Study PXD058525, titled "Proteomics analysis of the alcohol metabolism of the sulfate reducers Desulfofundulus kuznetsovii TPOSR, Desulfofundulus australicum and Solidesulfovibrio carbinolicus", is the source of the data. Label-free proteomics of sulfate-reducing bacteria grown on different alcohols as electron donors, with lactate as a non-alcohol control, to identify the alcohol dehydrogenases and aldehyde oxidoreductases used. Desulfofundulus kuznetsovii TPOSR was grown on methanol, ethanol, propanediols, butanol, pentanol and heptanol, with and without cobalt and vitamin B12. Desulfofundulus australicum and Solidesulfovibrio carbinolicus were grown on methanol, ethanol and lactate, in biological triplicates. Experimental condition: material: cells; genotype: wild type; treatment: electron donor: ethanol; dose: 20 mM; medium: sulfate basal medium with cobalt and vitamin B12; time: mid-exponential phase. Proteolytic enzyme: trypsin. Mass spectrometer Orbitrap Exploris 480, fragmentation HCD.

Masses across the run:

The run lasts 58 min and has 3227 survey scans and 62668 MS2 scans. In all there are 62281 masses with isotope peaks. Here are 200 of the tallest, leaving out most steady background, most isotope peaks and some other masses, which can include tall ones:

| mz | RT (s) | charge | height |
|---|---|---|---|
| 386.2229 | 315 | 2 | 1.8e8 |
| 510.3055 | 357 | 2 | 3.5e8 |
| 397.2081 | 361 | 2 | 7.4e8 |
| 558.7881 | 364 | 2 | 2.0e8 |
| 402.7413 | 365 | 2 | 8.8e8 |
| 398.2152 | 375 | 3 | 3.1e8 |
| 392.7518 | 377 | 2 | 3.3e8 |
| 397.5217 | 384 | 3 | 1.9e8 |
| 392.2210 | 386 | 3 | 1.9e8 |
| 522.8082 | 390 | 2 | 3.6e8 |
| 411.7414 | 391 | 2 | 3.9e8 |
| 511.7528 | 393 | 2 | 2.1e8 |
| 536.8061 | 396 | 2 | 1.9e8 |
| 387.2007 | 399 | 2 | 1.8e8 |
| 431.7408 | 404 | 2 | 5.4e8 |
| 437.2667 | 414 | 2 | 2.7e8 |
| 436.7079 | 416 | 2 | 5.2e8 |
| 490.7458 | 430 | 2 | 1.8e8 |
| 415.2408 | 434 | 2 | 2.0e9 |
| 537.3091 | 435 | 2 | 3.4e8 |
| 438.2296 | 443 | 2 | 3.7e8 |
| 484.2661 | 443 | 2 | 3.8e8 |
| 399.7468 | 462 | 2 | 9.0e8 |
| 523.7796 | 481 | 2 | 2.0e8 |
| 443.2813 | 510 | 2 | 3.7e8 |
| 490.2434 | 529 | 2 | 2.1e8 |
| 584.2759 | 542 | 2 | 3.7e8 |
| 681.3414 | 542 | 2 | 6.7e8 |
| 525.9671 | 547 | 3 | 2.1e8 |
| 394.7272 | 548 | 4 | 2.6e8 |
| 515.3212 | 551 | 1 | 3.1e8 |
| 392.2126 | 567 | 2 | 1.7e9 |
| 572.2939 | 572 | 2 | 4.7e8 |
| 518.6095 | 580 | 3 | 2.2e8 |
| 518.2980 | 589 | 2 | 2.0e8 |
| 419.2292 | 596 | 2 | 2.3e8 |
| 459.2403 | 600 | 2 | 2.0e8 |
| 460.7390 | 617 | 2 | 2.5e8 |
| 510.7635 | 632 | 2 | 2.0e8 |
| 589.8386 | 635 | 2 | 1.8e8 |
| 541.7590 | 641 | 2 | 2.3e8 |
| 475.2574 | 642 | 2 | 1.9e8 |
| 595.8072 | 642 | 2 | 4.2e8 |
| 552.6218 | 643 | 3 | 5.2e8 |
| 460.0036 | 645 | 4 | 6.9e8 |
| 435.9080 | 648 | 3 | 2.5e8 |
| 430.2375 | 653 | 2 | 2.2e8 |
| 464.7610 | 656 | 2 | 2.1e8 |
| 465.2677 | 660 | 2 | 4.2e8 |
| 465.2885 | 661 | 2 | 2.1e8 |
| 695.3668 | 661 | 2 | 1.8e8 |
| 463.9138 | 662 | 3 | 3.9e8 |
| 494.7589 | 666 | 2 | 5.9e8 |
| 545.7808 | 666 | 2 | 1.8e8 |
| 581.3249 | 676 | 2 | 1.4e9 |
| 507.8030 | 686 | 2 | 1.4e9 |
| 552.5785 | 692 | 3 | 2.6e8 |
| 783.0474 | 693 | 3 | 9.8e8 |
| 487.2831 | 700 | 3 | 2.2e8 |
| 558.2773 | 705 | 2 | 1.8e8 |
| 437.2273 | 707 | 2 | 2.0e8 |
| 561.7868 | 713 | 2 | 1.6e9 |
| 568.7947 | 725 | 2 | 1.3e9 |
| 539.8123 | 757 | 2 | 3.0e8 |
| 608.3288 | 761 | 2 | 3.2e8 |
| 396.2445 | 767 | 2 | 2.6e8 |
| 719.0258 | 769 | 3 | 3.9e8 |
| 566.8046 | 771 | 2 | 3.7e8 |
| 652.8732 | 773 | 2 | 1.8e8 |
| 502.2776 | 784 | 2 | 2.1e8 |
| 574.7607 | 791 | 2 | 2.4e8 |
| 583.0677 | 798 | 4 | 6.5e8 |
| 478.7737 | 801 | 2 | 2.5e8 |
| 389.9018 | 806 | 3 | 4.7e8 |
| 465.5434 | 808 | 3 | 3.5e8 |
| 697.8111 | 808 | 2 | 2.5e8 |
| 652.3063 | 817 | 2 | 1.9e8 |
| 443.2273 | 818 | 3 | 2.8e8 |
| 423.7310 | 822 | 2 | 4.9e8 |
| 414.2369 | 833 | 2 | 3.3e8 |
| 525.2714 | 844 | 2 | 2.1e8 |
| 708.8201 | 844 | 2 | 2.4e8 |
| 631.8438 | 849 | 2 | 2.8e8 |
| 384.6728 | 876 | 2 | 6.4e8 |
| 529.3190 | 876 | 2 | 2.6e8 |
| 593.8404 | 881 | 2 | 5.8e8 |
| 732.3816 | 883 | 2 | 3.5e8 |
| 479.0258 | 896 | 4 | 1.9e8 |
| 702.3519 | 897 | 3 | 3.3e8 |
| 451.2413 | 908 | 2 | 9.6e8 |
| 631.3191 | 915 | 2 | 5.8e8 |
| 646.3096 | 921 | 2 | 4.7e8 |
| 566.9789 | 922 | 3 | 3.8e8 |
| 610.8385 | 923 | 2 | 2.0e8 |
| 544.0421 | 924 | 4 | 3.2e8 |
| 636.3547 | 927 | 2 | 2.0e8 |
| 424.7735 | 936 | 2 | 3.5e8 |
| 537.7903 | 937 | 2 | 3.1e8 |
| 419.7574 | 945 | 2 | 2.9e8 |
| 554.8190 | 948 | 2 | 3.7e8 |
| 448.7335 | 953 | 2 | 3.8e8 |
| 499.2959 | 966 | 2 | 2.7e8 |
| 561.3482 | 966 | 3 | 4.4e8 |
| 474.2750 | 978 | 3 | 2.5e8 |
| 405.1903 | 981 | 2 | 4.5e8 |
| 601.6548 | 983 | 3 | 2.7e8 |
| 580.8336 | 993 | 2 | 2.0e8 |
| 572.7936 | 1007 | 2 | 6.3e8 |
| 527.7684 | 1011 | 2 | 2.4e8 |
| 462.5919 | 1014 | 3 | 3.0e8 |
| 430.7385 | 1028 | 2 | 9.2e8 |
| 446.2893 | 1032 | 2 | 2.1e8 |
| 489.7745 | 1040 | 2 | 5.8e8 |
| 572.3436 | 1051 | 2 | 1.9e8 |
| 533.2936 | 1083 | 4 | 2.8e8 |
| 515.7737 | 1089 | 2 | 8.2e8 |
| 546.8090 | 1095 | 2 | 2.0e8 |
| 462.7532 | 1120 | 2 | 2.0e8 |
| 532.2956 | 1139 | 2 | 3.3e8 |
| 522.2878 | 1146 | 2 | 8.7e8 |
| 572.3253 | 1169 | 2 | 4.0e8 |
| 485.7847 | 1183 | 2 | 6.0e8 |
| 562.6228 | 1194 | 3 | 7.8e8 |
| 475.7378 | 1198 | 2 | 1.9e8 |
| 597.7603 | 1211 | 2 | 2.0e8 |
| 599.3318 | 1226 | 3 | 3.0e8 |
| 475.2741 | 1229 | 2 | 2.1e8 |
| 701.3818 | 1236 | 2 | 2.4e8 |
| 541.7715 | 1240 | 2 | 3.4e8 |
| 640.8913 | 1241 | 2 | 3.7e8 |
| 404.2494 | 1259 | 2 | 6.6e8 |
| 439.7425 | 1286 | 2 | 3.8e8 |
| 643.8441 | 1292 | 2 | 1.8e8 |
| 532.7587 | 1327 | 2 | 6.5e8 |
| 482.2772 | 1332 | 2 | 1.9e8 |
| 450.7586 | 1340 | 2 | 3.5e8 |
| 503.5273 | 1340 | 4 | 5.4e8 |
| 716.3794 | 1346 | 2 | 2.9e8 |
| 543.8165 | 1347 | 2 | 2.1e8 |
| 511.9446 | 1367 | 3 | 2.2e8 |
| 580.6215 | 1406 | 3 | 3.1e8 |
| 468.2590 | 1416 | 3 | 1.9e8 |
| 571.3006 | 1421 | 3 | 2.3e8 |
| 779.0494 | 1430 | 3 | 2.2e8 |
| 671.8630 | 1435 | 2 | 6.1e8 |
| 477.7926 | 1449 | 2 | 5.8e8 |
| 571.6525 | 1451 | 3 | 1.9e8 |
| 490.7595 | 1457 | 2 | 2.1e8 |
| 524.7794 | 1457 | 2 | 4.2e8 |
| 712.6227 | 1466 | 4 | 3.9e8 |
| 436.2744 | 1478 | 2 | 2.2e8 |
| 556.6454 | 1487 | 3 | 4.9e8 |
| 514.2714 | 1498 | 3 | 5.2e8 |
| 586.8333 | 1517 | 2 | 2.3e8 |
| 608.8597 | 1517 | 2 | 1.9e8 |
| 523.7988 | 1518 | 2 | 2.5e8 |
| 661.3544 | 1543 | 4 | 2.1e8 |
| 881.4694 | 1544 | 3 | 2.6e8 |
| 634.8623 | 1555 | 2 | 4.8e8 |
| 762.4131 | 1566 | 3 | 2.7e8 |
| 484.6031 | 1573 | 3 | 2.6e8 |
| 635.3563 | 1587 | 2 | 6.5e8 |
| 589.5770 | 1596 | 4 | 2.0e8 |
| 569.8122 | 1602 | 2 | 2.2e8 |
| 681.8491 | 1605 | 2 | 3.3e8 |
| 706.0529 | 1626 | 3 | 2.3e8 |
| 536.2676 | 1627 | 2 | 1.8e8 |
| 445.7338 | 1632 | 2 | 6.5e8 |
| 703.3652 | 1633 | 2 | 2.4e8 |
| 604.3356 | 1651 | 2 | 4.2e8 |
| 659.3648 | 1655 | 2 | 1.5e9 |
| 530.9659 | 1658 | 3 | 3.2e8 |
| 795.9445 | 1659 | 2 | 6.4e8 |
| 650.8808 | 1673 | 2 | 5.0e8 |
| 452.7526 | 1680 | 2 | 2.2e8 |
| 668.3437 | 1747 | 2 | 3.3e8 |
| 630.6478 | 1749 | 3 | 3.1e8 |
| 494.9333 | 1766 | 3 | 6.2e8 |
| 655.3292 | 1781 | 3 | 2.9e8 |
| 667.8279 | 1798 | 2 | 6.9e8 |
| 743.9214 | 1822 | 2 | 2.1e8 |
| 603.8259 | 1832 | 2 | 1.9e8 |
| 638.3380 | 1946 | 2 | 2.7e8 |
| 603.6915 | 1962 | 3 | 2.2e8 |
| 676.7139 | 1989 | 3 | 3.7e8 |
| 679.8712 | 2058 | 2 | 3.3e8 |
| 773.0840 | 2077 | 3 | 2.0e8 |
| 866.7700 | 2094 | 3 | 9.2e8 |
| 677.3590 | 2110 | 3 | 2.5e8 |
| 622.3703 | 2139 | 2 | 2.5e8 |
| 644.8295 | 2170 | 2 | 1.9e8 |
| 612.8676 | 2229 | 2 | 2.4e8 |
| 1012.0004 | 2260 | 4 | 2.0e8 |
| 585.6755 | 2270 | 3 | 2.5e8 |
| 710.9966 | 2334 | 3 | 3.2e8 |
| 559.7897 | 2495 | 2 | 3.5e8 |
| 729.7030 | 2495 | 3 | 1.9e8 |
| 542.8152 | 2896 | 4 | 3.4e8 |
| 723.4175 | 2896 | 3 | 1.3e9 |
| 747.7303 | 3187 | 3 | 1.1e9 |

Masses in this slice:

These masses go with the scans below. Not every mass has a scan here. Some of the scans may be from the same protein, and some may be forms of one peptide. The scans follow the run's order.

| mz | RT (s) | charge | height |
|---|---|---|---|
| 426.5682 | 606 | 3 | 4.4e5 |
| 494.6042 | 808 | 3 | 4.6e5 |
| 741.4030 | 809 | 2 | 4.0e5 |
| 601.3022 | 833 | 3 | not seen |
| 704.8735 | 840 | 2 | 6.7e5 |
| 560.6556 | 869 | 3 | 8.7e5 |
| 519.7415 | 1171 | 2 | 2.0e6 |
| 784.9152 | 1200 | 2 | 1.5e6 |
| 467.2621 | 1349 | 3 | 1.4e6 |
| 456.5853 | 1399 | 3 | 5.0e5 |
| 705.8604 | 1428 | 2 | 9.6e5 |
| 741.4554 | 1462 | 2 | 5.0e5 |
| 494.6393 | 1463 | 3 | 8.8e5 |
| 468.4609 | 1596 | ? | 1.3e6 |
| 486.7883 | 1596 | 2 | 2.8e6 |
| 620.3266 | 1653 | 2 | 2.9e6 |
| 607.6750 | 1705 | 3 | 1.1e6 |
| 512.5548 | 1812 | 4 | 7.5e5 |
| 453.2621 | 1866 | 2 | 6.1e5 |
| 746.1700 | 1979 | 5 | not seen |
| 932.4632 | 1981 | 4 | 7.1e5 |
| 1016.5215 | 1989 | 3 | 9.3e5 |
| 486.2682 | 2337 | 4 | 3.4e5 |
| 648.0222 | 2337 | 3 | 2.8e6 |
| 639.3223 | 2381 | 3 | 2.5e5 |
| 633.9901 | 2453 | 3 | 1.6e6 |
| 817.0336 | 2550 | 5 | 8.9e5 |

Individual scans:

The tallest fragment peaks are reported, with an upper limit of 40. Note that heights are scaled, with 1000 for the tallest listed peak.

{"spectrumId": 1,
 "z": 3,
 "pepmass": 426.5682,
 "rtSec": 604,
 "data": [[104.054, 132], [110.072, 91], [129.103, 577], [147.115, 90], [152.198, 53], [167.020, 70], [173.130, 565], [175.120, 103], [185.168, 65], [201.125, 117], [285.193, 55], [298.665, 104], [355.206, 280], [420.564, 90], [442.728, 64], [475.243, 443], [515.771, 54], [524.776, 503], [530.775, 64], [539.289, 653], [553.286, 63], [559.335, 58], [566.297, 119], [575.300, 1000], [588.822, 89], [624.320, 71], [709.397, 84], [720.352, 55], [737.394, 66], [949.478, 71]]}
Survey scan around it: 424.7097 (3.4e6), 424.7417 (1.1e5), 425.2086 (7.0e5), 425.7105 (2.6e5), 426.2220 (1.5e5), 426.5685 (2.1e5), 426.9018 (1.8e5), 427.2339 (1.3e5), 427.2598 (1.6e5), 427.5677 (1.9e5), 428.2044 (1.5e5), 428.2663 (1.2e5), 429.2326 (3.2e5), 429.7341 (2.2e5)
Interpretation: unidentified

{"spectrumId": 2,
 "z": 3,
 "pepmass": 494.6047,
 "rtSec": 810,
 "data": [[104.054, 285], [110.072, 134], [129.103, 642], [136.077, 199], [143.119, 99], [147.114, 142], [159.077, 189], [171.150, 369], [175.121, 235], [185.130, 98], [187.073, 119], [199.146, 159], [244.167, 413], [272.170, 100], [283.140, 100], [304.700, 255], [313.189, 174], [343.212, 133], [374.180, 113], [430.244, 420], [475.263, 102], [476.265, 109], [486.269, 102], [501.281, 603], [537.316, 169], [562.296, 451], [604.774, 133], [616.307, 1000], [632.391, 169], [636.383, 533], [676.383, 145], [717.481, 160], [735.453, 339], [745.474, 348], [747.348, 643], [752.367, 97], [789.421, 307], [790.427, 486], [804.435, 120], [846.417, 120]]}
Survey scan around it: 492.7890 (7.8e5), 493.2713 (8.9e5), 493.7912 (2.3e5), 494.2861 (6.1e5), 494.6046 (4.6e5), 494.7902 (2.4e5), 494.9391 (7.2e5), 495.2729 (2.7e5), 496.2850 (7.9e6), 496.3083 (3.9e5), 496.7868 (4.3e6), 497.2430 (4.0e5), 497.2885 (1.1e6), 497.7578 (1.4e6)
Interpretation: KHTGLVVMDASAPR
Conf.: 99%
Fragment assignments: 175.121 y1+, 272.170 y2+, 343.212 y3+, 430.244 y4+, 501.281 y5+, 616.307 y6+, 747.348 y7+, 374.180 y7++, 846.417 y8+, 537.316 b5+, 636.383 b6+, 735.453 b7+, 159.077 TG internal, 187.073 DA internal, 104.054 immonium M, 110.072 immonium H
Probable co-eluting peptide: VVNISGGVSR (2+, m/z 494.29): 199.146 b2+, 313.189 b3+, 475.263 y5+, 562.296 y6+, 789.421 y8+

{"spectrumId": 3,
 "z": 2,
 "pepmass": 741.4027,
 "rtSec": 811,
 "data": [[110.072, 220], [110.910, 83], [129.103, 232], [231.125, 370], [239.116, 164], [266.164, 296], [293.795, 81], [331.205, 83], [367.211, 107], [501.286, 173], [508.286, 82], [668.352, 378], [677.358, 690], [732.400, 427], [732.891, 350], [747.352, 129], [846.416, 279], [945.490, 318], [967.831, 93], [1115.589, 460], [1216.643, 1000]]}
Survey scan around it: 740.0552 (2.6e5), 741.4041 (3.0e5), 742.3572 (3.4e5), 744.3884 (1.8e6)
Same neutral mass as scan 2, in a different charge state and at about the same time. The peaks in common include that scan's y5+, y7+ and y8+.
Interpretation: KHTGLVVMDASAPR
Conf.: 99%
Fragment assignments: 501.286 y5+, 747.352 y7+, 846.416 y8+, 945.490 y9+, 1115.589 y11+, 1216.643 y12+, 677.358 y13++, 266.164 b2+, 367.211 b3+, 668.352 y13-H2O++, 732.400 p-H2O++, 732.891 p-NH3++, 239.116 HT internal, 110.072 immonium H

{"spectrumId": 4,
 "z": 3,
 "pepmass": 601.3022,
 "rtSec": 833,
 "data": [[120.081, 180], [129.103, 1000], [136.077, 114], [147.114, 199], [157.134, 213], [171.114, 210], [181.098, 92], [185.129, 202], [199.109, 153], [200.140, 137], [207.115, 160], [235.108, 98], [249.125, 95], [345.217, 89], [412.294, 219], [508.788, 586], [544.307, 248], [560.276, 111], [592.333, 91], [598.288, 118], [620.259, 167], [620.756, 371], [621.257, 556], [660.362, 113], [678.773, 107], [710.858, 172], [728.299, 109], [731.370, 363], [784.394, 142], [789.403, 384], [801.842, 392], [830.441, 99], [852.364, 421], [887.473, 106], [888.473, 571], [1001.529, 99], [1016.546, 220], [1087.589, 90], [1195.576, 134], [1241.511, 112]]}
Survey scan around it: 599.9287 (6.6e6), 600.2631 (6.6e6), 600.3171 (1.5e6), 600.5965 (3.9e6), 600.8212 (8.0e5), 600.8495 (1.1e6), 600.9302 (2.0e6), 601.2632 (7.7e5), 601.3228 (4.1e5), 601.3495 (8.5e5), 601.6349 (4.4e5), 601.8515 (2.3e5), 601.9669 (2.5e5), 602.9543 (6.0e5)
Interpretation: AYFPKPTYSEGEREK
Conf.: 90%
Fragment assignments: 147.114 y1+, 1195.576 y10+, 598.288 y10++, 710.858 y12++, 784.394 y13++, 235.108 b2+, 129.103 y1-H2O+, 207.115 a2+, 120.081 immonium F, 136.077 immonium Y
Probable co-eluting peptide: LAKVEAELAEK (2+, m/z 600.85): 185.129 b2+, 412.294 b4+, 660.362 y6+, 789.403 y7+, 888.473 y8+

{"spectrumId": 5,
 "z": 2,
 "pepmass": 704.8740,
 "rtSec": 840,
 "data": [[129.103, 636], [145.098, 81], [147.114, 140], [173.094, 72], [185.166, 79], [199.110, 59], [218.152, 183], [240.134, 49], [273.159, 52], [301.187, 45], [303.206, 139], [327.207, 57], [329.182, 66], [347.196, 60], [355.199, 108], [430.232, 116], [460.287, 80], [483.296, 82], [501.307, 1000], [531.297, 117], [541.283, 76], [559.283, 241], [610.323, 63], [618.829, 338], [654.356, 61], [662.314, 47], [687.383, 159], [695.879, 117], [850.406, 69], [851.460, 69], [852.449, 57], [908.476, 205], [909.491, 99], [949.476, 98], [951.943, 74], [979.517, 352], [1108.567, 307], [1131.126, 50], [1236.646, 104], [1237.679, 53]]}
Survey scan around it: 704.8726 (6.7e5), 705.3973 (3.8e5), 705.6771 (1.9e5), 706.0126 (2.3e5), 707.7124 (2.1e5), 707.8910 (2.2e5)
Interpretation: TAKEAGYEVIEAK
Conf.: 99%
Fragment assignments: 147.114 y1+, 218.152 y2+, 347.196 y3+, 460.287 y4+, 851.460 y7+, 908.476 y8+, 979.517 y9+, 1108.567 y10+, 1236.646 y11+, 618.829 y11++, 654.356 y12++, 173.094 b2+, 301.187 b3+, 430.232 b4+, 850.406 b8+, 949.476 b9+, 129.103 y1-H2O+, 329.182 y3-H2O+, 610.323 y11-NH3++, 145.098 a2+, 695.879 p-H2O++

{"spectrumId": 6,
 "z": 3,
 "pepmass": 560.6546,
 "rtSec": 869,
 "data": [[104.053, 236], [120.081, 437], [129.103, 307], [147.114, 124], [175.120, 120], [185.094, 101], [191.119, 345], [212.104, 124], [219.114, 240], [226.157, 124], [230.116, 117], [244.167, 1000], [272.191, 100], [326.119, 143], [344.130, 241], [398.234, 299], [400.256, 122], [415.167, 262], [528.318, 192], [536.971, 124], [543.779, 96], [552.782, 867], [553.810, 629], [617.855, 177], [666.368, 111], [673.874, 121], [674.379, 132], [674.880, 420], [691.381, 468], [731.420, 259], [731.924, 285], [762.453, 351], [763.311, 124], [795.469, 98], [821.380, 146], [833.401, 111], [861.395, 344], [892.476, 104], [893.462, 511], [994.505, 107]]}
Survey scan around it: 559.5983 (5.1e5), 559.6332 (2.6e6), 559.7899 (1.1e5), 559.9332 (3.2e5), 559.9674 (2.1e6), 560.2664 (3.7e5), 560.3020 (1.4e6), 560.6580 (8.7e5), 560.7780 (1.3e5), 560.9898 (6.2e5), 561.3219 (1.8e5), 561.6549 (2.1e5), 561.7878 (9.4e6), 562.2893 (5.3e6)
Interpretation: AFLNKPVDHDVLRR
Conf.: 99%
Fragment assignments: 175.120 y1+, 272.191 y4++, 795.469 y6+, 398.234 y6++, 553.810 y9++, 617.855 y10++, 674.880 y11++, 731.420 y12++, 536.971 y13+++, 219.114 b2+, 892.476 y7-H2O+, 893.462 y7-NH3+, 666.368 b12-H2O++, 191.119 a2+, 120.081 immonium F, 731.924 y12++ 13C

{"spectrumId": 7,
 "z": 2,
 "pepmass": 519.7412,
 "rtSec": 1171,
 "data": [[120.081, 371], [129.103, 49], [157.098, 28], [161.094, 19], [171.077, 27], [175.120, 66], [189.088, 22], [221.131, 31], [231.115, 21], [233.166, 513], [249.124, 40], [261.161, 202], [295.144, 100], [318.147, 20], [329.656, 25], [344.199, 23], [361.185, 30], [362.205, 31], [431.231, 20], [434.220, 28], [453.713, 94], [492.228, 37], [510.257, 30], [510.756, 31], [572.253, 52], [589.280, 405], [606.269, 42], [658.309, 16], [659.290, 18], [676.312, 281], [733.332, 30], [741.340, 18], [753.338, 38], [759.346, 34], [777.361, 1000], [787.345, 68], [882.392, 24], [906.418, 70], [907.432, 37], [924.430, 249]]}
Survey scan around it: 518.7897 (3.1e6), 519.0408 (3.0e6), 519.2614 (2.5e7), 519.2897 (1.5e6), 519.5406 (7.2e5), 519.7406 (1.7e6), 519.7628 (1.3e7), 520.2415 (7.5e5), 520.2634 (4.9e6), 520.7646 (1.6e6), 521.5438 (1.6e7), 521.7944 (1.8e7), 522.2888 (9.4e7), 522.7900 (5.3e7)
Interpretation: GVEFGDGAMR
Conf.: 98%
Fragment assignments: 175.120 y1+, 434.220 y4+, 606.269 y6+, 753.338 y7+, 157.098 b2+, 129.103 a2+, 120.081 immonium F
Probable co-eluting peptide: IFTSPMGER (2+, m/z 519.26): 261.161 b2+, 361.185 y3+, 492.228 y4+, 589.280 y5+, 676.312 y6+, 777.361 y7+, 924.430 y8+

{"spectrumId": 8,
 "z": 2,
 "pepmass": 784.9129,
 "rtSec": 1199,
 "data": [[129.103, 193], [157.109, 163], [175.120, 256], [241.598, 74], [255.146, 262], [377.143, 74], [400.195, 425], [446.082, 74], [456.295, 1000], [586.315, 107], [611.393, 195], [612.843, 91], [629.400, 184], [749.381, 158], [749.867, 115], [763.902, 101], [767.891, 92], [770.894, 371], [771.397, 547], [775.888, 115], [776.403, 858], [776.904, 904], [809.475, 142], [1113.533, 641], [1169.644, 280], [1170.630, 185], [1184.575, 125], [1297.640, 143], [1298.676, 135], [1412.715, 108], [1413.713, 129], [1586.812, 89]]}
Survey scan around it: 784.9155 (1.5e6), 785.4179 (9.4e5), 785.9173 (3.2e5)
Interpretation: RQDSVQNGLDALPR
Conf.: 90%
Fragment assignments: 175.120 y1+, 456.295 y4+, 1169.644 y11+, 1412.715 y13+, 400.195 b3+, 1113.533 b10+, 1184.575 b11+, 1297.640 b12+, 157.109 y1-H2O+, 255.146 y2-NH3+, 776.403 p-NH3++, 776.904 p-NH3++ 13C, 1413.713 y13+ 13C

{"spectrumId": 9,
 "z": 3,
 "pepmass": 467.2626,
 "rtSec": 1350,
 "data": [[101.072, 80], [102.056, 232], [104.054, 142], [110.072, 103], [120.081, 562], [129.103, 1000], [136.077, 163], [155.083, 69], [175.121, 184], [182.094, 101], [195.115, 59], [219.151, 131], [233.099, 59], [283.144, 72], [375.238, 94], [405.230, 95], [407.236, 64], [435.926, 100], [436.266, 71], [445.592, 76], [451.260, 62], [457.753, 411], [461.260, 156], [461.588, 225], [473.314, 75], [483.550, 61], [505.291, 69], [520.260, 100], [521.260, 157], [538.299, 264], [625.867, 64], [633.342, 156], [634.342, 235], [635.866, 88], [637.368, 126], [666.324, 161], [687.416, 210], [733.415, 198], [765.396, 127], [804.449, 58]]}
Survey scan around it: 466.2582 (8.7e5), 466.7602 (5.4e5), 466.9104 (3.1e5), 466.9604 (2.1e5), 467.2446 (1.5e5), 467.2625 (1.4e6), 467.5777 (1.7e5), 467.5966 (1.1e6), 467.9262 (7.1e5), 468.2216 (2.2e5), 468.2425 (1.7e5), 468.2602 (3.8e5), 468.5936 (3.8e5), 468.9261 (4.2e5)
Interpretation: not identified

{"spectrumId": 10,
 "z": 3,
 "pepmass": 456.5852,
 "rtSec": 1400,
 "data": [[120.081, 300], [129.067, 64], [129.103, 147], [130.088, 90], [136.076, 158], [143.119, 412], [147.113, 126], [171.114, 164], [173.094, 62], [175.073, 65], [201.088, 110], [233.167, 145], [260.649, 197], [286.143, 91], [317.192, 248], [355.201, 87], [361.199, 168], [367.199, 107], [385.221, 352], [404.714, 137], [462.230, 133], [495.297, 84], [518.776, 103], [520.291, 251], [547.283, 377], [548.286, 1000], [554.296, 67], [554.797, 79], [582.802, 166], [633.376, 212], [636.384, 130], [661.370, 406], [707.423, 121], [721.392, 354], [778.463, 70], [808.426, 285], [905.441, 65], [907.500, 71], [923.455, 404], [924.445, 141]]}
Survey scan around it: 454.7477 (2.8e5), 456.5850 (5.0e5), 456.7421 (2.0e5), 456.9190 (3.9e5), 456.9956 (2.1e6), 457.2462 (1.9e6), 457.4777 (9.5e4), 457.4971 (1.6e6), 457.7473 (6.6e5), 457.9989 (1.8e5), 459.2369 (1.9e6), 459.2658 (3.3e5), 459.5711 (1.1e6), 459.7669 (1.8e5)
Interpretation: LFAEEAAGLYRK
Conf.: 99%
Fragment assignments: 147.113 y1+, 636.384 y5+, 707.423 y6+, 778.463 y7+, 907.500 y8+, 518.776 y9++, 554.296 y10++, 129.103 y1-H2O+, 130.088 y1-NH3+, 233.167 a2+, 120.081 immonium F, 136.076 immonium Y, 554.797 y10++ 13C
Probable co-eluting peptide: IRDYLAGLDSPEKGYK (4+, m/z 457.00): 367.199 y3+, 385.221 b3+, 495.297 y4+, 548.286 b4+, 661.370 b5+, 721.392 y6+, 808.426 y7+, 923.455 y8+

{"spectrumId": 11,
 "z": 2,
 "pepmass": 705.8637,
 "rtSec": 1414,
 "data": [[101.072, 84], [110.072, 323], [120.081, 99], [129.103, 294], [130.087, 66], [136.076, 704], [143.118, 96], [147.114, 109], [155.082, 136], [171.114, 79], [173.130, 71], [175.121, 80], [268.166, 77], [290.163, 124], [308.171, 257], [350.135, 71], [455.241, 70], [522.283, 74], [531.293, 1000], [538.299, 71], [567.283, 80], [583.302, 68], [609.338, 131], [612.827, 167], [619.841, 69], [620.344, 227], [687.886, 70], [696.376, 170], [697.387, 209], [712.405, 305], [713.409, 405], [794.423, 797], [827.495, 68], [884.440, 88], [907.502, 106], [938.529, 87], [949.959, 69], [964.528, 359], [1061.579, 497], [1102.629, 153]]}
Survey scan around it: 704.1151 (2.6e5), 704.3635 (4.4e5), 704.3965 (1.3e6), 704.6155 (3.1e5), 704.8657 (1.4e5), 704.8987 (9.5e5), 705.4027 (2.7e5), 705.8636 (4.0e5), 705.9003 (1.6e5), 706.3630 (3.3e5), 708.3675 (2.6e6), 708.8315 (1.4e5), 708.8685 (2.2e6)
Interpretation: ADYPGIGQATVYR
Conf.: 90%
Fragment assignments: 175.121 y1+, 538.299 y4+, 609.338 y5+, 794.423 y7+, 907.502 y8+, 964.528 y9+, 1061.579 y10+, 531.293 y10++, 612.827 y11++, 350.135 b3+, 522.283 y10-H2O++, 155.082 PG internal, 268.166 PGI internal, 101.072 immonium Q, 136.076 immonium Y
Probable co-eluting peptide: GLHFQLPPATQAK (2+, m/z 704.40): 147.114 y1+, 171.114 b2+, 308.171 b3+, 455.241 b4+, 583.302 b5+, 712.405 y7+

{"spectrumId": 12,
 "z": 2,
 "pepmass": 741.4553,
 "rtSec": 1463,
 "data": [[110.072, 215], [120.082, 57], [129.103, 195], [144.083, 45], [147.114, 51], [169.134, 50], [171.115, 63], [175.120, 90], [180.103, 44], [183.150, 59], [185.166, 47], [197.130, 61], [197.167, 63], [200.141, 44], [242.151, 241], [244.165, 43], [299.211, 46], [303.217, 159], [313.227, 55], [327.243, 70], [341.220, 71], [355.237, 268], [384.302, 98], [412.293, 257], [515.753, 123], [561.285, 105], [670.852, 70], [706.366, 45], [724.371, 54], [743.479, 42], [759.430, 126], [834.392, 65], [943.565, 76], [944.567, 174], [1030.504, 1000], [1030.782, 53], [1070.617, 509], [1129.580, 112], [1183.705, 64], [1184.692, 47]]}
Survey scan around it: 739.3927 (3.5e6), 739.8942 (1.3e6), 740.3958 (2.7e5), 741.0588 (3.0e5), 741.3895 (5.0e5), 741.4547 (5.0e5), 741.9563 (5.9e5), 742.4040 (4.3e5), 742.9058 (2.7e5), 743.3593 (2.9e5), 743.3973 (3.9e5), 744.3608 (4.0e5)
Interpretation: KAVIPTLPVTDTVK
Conf.: 90%
Fragment assignments: 147.114 y1+, 759.430 y7+, 1070.617 y10+, 1183.705 y11+, 200.141 b2+, 299.211 b3+, 412.293 b4+, 129.103 y1-H2O+, 384.302 a4+
Probable co-eluting peptide: AAVIVPVTGDTPGMR (2+, m/z 742.41): 175.120 y1+, 242.151 b3+, 355.237 b4+, 561.285 y5+, 1030.504 y10+, 1129.580 y11+

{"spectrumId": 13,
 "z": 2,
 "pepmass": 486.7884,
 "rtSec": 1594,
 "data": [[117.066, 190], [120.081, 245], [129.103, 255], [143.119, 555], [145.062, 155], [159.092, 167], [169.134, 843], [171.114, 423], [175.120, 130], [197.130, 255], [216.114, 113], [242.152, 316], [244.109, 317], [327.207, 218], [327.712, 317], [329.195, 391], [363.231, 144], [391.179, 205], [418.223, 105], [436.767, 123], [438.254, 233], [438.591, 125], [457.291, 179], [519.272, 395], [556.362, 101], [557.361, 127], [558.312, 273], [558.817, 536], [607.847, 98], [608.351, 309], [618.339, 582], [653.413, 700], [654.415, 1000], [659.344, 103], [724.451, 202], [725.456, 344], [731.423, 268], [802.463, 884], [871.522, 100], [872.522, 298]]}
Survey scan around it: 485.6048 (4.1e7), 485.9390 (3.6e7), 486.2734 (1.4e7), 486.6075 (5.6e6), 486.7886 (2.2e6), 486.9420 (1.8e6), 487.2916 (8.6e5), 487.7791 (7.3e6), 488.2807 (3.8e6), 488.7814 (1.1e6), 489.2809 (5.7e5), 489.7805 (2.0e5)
Interpretation: AVALVTGWR
Conf.: 99%
Fragment assignments: 175.120 y1+, 418.223 y3+, 519.272 y4+, 618.339 y5+, 731.423 y6+, 802.463 y7+, 171.114 b2+, 242.152 b3+, 143.119 a2+, 159.092 immonium W
Probable co-eluting peptide: GSPVGWFAPVKPGR (3+, m/z 485.60): 145.062 b2+, 329.195 y3+, 457.291 y4+, 556.362 y5+, 653.413 y6+, 724.451 y7+, 871.522 y8+

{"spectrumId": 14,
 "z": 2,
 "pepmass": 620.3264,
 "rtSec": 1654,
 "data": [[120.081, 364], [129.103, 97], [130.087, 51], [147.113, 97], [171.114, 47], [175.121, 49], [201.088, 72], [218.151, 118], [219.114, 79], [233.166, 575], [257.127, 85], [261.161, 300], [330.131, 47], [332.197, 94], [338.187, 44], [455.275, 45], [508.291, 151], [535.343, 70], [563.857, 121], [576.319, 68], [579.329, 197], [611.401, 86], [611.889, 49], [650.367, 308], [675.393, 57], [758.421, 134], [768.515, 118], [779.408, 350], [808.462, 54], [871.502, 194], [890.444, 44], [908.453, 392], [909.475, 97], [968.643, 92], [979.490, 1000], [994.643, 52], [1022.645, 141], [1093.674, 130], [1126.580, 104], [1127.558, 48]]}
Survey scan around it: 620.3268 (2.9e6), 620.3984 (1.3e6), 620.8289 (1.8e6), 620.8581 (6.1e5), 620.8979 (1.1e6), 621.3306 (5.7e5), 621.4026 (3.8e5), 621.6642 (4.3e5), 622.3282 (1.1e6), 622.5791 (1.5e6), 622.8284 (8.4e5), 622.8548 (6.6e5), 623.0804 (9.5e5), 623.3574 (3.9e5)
Relative to scan 10, this peptide measures about 128.10 Da lighter. Shifted by that mass: that scan's y5+ to 508.291 (y4+ here), y6+ to 579.329 (y5+ here), y7+ to 650.367 (y6+ here), y8+ to 779.408 (y7+ here).
Interpretation: LFAEEAAGLYR
Conf.: 99%
Fragment assignments: 175.121 y1+, 338.187 y2+, 508.291 y4+, 579.329 y5+, 650.367 y6+, 779.408 y7+, 908.453 y8+, 979.490 y9+, 261.161 b2+, 332.197 b3+, 890.444 y8-H2O+, 233.166 a2+, 171.114 GL internal, 201.088 AE internal, 219.114 FA internal, 330.131 AEE internal, 120.081 immonium F

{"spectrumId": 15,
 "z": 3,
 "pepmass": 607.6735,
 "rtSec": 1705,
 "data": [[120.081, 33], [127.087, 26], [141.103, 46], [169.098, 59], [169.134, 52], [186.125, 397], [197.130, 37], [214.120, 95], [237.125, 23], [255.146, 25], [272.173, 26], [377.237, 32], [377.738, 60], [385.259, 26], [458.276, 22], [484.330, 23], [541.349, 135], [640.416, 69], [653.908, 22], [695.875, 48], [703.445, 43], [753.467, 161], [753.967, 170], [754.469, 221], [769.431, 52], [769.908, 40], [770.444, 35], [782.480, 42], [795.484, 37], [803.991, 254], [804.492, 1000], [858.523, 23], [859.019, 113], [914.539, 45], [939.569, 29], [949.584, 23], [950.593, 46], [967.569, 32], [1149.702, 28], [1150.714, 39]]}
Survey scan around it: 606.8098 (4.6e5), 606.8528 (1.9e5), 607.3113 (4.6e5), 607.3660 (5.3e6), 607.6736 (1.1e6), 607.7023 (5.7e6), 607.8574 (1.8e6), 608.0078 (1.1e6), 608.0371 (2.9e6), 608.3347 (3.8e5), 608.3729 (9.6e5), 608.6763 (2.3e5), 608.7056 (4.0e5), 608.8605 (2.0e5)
Interpretation: IGIFGGTFNPVHVAHVR
Conf.: 60%
Competing matches: none of these (40%)
Fragment assignments: 914.539 y8+, 695.875 y13++, 120.081 immonium F

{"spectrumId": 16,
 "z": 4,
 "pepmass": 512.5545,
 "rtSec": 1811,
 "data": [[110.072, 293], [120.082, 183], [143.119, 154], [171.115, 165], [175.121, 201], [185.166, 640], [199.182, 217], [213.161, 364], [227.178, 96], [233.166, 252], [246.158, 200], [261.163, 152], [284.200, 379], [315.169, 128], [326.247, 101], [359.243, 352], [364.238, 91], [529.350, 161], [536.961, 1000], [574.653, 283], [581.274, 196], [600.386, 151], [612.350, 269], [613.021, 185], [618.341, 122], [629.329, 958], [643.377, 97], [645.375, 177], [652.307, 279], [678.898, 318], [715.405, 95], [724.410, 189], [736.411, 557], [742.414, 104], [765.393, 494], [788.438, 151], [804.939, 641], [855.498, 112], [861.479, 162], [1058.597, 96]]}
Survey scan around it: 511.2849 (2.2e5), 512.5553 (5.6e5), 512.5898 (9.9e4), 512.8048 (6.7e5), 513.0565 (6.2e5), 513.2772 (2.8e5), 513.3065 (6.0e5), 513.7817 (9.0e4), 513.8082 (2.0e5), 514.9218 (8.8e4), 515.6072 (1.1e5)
Interpretation: LVLIHDAARPFVDAGLIAR
Conf.: 99%
Fragment assignments: 175.121 y1+, 246.158 y2+, 359.243 y3+, 529.350 y5+, 600.386 y6+, 715.405 y7+, 1058.597 y10+, 643.377 y12++, 678.898 y13++, 736.411 y14++, 804.939 y15++, 536.961 y15+++, 861.479 y16++, 574.653 y16+++, 612.350 y17+++, 645.375 y18+++, 213.161 b2+, 326.247 b3+, 724.410 b13++, 788.438 b15++, 185.166 a2+, 143.119 GL-CO internal, 171.115 GL internal, 199.182 LI-CO internal, 227.178 LI internal, 284.200 GLI internal, 364.238 LIH internal, 110.072 immonium H, 120.082 immonium F

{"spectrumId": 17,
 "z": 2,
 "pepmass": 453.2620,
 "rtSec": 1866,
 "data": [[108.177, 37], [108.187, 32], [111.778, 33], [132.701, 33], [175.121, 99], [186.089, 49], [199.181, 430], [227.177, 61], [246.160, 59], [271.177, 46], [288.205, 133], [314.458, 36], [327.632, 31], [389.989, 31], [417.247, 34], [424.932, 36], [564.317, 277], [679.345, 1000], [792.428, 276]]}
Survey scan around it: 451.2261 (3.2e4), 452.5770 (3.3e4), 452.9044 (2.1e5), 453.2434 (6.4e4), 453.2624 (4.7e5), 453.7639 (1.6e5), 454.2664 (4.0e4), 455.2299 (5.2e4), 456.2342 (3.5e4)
Interpretation: LLDFELR
Conf.: 99%
Fragment assignments: 175.121 y1+, 288.205 y2+, 417.247 y3+, 564.317 y4+, 679.345 y5+, 792.428 y6+, 227.177 b2+, 271.177 y2-NH3+, 199.181 a2+

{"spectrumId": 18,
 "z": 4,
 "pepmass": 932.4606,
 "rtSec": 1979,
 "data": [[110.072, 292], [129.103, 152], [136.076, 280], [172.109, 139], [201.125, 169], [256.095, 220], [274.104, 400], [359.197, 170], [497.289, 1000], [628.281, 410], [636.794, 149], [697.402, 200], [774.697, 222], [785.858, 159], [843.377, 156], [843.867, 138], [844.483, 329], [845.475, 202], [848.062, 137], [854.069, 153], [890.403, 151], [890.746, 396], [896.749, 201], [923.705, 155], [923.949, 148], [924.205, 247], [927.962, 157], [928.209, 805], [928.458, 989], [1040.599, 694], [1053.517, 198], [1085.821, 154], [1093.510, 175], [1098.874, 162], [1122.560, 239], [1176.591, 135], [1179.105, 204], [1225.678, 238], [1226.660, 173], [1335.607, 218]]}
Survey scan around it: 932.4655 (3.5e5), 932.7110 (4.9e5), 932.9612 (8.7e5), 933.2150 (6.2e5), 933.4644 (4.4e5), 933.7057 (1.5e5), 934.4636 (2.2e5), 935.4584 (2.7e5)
Interpretation: QAYAHARPDFDVTDDASLVEHYGQPVFTVPGAPR
Conf.: 60%
Competing matches: none of these (40%)
Fragment assignments: 172.109 y3++, 497.289 y5+, 697.402 y7+, 844.483 y8+, 1040.599 y10+, 1225.678 y12+, 1176.591 y32+++, 636.794 b11++, 628.281 b11-NH3++, 785.858 b14-NH3++, 843.377 b15-NH3++, 1335.607 b24-NH3++, 927.962 p-H2O++++, 928.209 p-NH3++++, 201.125 VT internal, 256.095 DAS-H2O internal, 274.104 DAS internal, 110.072 immonium H, 136.076 immonium Y, 928.458 p-NH3++++ 13C

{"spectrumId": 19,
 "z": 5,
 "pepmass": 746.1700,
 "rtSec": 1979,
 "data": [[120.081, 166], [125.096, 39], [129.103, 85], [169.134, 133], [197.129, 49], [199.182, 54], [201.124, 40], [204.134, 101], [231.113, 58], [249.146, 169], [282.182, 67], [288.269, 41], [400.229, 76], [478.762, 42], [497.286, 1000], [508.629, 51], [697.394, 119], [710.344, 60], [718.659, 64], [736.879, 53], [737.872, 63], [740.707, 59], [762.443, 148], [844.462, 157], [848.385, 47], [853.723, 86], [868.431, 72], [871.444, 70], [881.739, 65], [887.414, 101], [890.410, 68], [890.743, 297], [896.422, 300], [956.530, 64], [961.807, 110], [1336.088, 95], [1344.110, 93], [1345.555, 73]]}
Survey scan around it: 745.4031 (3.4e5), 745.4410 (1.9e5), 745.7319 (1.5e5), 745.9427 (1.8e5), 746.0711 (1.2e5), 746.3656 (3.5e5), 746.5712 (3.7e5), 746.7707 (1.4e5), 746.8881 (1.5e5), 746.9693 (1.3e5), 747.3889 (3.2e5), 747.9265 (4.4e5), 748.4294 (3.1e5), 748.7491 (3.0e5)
Interpretation: QAYAHARPDFDVTDDASLVEHYGQPVFTVPGAPR
Conf.: 60%
Competing matches: none of these (40%)
Fragment assignments: 400.229 y4+, 497.286 y5+, 249.146 y5++, 697.394 y7+, 844.462 y8+, 853.723 b23+++, 1344.110 b24++, 896.422 b24+++, 169.134 PV-CO internal, 197.129 PV internal, 201.124 VT internal, 120.081 immonium F

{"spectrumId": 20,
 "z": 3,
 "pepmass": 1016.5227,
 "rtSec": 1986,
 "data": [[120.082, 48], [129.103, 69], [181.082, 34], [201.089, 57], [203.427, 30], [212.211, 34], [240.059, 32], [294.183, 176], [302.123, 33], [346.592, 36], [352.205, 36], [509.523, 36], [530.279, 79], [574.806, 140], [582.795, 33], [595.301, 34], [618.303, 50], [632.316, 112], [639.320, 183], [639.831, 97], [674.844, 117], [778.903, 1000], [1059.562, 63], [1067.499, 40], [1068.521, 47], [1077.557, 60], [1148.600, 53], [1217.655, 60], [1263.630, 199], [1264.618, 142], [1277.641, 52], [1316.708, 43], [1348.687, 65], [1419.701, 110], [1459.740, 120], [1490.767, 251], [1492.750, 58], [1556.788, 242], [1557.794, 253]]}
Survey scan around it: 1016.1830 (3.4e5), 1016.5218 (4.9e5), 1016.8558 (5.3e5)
Interpretation: ITHPEDLASLAEAAAPPVPVTGYGYDVHR with an M+1 precursor
Conf.: 90%
Fragment assignments: 1067.499 y9+, 1263.630 y11+, 632.316 y11++, 1459.740 y13+, 1556.788 y14+, 778.903 y14++, 352.205 b3+, 1077.557 b10+, 1148.600 b11+, 574.806 b11++, 1277.641 b12+, 639.320 b12++, 1348.687 b13+, 674.844 b13++, 1419.701 b14+, 1490.767 b15+, 1059.562 b10-H2O+, 530.279 b10-H2O++, 201.089 AE internal, 294.183 PPV internal, 1557.794 y14+ 13C

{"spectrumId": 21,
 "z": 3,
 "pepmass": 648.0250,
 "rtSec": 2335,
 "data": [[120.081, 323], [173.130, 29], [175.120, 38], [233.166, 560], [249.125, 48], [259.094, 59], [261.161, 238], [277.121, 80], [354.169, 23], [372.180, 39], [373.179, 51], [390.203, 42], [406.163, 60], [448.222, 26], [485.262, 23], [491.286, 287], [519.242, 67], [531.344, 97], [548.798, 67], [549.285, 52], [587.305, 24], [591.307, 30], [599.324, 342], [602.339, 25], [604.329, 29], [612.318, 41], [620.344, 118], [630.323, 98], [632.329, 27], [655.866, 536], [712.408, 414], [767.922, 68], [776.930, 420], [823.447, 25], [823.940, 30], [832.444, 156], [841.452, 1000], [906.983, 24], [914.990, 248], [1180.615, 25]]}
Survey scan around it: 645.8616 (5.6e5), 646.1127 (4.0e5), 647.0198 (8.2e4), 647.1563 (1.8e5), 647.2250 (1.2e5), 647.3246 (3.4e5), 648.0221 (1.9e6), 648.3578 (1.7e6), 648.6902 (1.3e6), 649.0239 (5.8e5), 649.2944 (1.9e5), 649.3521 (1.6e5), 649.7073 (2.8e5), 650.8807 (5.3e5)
Interpretation: LFEELITDVVHDRLSR
Conf.: 99%
Fragment assignments: 175.120 y1+, 531.344 y4+, 491.286 y8++, 548.798 y9++, 599.324 y10++, 655.866 y11++, 712.408 y12++, 776.930 y13++, 841.452 y14++, 914.990 y15++, 261.161 b2+, 390.203 b3+, 632.329 b5+, 1180.615 y10-NH3+, 767.922 y13-H2O++, 832.444 b14-NH3++, 233.166 a2+, 249.125 FE-CO internal, 259.094 EE internal, 277.121 FE internal, 354.169 EEL-H2O internal, 372.180 EEL internal, 406.163 FEE internal, 485.262 EELI internal, 120.081 immonium F

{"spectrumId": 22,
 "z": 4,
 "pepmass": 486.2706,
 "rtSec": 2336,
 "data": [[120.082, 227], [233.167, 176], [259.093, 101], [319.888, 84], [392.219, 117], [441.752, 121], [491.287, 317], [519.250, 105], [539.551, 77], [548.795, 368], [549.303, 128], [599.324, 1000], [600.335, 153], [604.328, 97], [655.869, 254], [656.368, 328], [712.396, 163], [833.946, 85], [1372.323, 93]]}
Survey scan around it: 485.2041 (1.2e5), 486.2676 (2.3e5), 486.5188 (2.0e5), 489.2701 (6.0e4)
The same neutral mass as scan 21, at another charge and at about the same time. Shared peaks include that scan's y8++, y9++, y10++ and y11++.
Interpretation: LFEELITDVVHDRLSR
Conf.: 90%
Fragment assignments: 392.219 y6++, 441.752 y7++, 491.287 y8++, 548.795 y9++, 599.324 y10++, 655.869 y11++, 519.250 b4+, 233.167 a2+, 259.093 EE internal, 120.082 immonium F, 656.368 y11++ 13C

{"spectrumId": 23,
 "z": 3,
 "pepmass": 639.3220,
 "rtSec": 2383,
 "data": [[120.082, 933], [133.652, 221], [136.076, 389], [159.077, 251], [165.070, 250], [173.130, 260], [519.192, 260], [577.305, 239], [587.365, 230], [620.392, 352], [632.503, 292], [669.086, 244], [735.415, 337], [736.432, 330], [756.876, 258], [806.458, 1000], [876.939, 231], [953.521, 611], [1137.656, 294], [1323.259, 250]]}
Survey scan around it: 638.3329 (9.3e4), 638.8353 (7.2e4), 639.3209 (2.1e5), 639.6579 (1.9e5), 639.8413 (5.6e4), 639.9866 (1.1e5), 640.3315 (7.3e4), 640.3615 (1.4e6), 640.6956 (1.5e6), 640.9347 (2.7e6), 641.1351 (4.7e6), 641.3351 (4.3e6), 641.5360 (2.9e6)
Interpretation: M[Oxidation]QQDPYALFADFVARK
Conf.: 90%
Fragment assignments: 620.392 y5+, 735.415 y6+, 806.458 y7+, 953.521 y8+, 1137.656 y10+, 519.192 b4+, 120.082 immonium F, 136.076 immonium Y

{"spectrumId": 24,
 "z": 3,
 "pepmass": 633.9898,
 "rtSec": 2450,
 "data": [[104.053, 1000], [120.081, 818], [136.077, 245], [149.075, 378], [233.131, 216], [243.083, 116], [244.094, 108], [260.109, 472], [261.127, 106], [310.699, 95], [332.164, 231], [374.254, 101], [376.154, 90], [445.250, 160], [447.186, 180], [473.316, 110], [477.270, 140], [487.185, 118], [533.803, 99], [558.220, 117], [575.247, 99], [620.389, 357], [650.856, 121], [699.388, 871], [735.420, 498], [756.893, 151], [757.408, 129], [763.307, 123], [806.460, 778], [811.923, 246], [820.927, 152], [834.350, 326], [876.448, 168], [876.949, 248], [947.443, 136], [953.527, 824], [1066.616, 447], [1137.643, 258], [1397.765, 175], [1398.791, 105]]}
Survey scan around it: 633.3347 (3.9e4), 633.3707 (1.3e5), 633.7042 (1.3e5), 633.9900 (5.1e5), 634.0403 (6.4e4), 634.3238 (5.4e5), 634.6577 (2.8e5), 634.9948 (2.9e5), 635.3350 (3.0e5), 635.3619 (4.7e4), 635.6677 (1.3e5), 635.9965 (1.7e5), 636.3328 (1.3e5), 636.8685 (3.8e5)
Compared with scan 23, the neutral mass is about 16.00 Da lighter. Shared peaks include scan 23's y5+, y6+, y7+, y8+ and y10+.
Interpretation: MQQDPYALFADFVARK
Conf.: 99%
Fragment assignments: 374.254 y3+, 473.316 y4+, 620.389 y5+, 310.699 y5++, 735.420 y6+, 806.460 y7+, 953.527 y8+, 477.270 y8++, 1066.616 y9+, 533.803 y9++, 1137.643 y10+, 650.856 y11++, 1397.765 y12+, 699.388 y12++, 756.893 y13++, 820.927 y14++, 260.109 b2+, 763.307 b6+, 834.350 b7+, 947.443 b8+, 811.923 y14-H2O++, 876.448 y15-NH3++, 243.083 b2-NH3+, 233.131 PY-CO internal, 244.094 QD internal, 261.127 PY internal, 332.164 PYA internal, 376.154 DPY internal, 445.250 PYAL internal, 447.186 DPYA internal, 104.053 immonium M, 120.081 immonium F, 136.077 immonium Y, 876.949 y15-NH3++ 13C

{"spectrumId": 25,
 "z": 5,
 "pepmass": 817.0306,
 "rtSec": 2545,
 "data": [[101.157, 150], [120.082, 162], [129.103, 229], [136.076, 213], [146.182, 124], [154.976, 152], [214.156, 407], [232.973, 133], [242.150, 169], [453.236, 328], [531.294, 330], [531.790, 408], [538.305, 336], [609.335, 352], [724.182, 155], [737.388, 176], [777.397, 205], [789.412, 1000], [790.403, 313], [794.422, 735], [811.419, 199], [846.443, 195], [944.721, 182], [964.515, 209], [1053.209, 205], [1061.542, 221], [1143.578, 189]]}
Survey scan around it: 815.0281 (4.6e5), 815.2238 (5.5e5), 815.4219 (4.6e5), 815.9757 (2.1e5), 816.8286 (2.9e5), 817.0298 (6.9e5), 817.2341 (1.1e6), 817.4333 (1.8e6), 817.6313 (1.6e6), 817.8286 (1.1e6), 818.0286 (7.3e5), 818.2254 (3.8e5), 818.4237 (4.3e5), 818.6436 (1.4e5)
Compared with scan 11, the neutral mass is about 2670.40 Da heavier. The peaks in common include scan 11's y4+, y5+, y7+, y9+ and y10++.
Interpretation: QILDVFLAEEGHLTSEELYQKVKADYPGIGQATVYR
Conf.: 60%
Competing matches: none of these (40%)
Fragment assignments: 538.305 y4+, 609.335 y5+, 737.388 y6+, 794.422 y7+, 964.515 y9+, 531.294 y10++, 242.150 b2+, 777.397 y7-NH3+, 453.236 b4-NH3+, 214.156 a2+, 120.082 immonium F, 136.076 immonium Y

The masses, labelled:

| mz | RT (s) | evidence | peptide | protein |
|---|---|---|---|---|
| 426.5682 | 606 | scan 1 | no label | - |
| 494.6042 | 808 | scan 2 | KHTGLVVMDASAPR | Adenylyl-sulfate kinase (A0A4P6HKT4) |
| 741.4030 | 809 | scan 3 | KHTGLVVMDASAPR | Adenylyl-sulfate kinase (A0A4P6HKT4) |
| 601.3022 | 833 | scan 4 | AYFPKPTYSEGEREK | Adenylyl-sulfate kinase (A0A4P6HKT4) |
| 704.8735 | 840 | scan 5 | TAKEAGYEVIEAK | Two-component system response regulator (A0A4P6HH04) |
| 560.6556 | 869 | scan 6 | AFLNKPVDHDVLRR | Two-component system response regulator (A0A4P6HH04) |
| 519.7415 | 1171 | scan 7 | GVEFGDGAMR | Ferric uptake regulation protein (A0A4P6HFW9) |
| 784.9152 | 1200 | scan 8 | RQDSVQNGLDALPR | ispDF |
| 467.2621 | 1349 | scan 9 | no label | - |
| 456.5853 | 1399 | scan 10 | LFAEEAAGLYRK | Adenylyl-sulfate kinase (A0A4P6HKT4) |
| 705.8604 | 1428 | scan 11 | ADYPGIGQATVYR | Ferric uptake regulation protein (A0A4P6HFW9) |
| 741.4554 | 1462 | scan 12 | KAVIPTLPVTDTVK | ispDF |
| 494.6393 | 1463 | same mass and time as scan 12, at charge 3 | KAVIPTLPVTDTVK | ispDF |
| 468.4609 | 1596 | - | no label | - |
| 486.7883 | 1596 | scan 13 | AVALVTGWR | ispDF |
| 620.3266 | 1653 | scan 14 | LFAEEAAGLYR | Adenylyl-sulfate kinase (A0A4P6HKT4) |
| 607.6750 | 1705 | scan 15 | IGIFGGTFNPVHVAHVR (uncertain) | nadD, if the peptide is right |
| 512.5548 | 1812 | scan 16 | LVLIHDAARPFVDAGLIAR | ispDF |
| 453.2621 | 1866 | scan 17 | LLDFELR | nadD |
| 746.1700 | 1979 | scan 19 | QAYAHARPDFDVTDDASLVEHYGQPVFTVPGAPR (uncertain) | ispDF, if the peptide is right |
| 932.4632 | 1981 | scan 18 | QAYAHARPDFDVTDDASLVEHYGQPVFTVPGAPR (uncertain) | ispDF, if the peptide is right |
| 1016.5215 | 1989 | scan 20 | ITHPEDLASLAEAAAPPVPVTGYGYDVHR with an M+1 precursor | ispDF |
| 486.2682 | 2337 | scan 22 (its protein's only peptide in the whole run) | LFEELITDVVHDRLSR | Cyclic nucleotide-binding domain-containing protein (A0A4P6HHK9) (rests on one peptide) |
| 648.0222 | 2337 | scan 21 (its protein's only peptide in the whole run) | LFEELITDVVHDRLSR | Cyclic nucleotide-binding domain-containing protein (A0A4P6HHK9) (rests on one peptide) |
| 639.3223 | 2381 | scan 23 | M[Oxidation]QQDPYALFADFVARK | Ferric uptake regulation protein (A0A4P6HFW9) |
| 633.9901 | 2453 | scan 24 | MQQDPYALFADFVARK | Ferric uptake regulation protein (A0A4P6HFW9) |
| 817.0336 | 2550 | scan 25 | QILDVFLAEEGHLTSEELYQKVKADYPGIGQATVYR (uncertain) | Ferric uptake regulation protein (A0A4P6HFW9), if the peptide is right |

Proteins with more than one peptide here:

- Scans 2, 3, 4, 10 and 14: 4 peptides of Adenylyl-sulfate kinase (C3Y92_07835, A0A4P6HKT4, Solidesulfovibrio carbinolicus). These scans cover residues 44-58 and 62-86 of its 192 residues.
- Scans 5 and 6: 2 peptides of Two-component system response regulator (C3Y92_00200, A0A4P6HH04, Solidesulfovibrio carbinolicus). These scans cover residues 20-32 and 98-111 of its 122 residues.
- Scans 7, 11, 23 and 24: 3 peptides of Ferric uptake regulation protein (C3Y92_01640, A0A4P6HFW9, Solidesulfovibrio carbinolicus). These scans cover residues 1-16, 49-61 and 74-83 of its 146 residues. Scan 25 may belong here too.
- Scans 8, 12, 13, 16 and 20: 5 peptides of Bifunctional enzyme IspD/IspF (ispDF, A0A4P6HM09, Solidesulfovibrio carbinolicus). These scans cover residues 90-103, 107-125, 135-148, 217-245 and 390-398 of its 400 residues. Scans 18 and 19 may belong here too.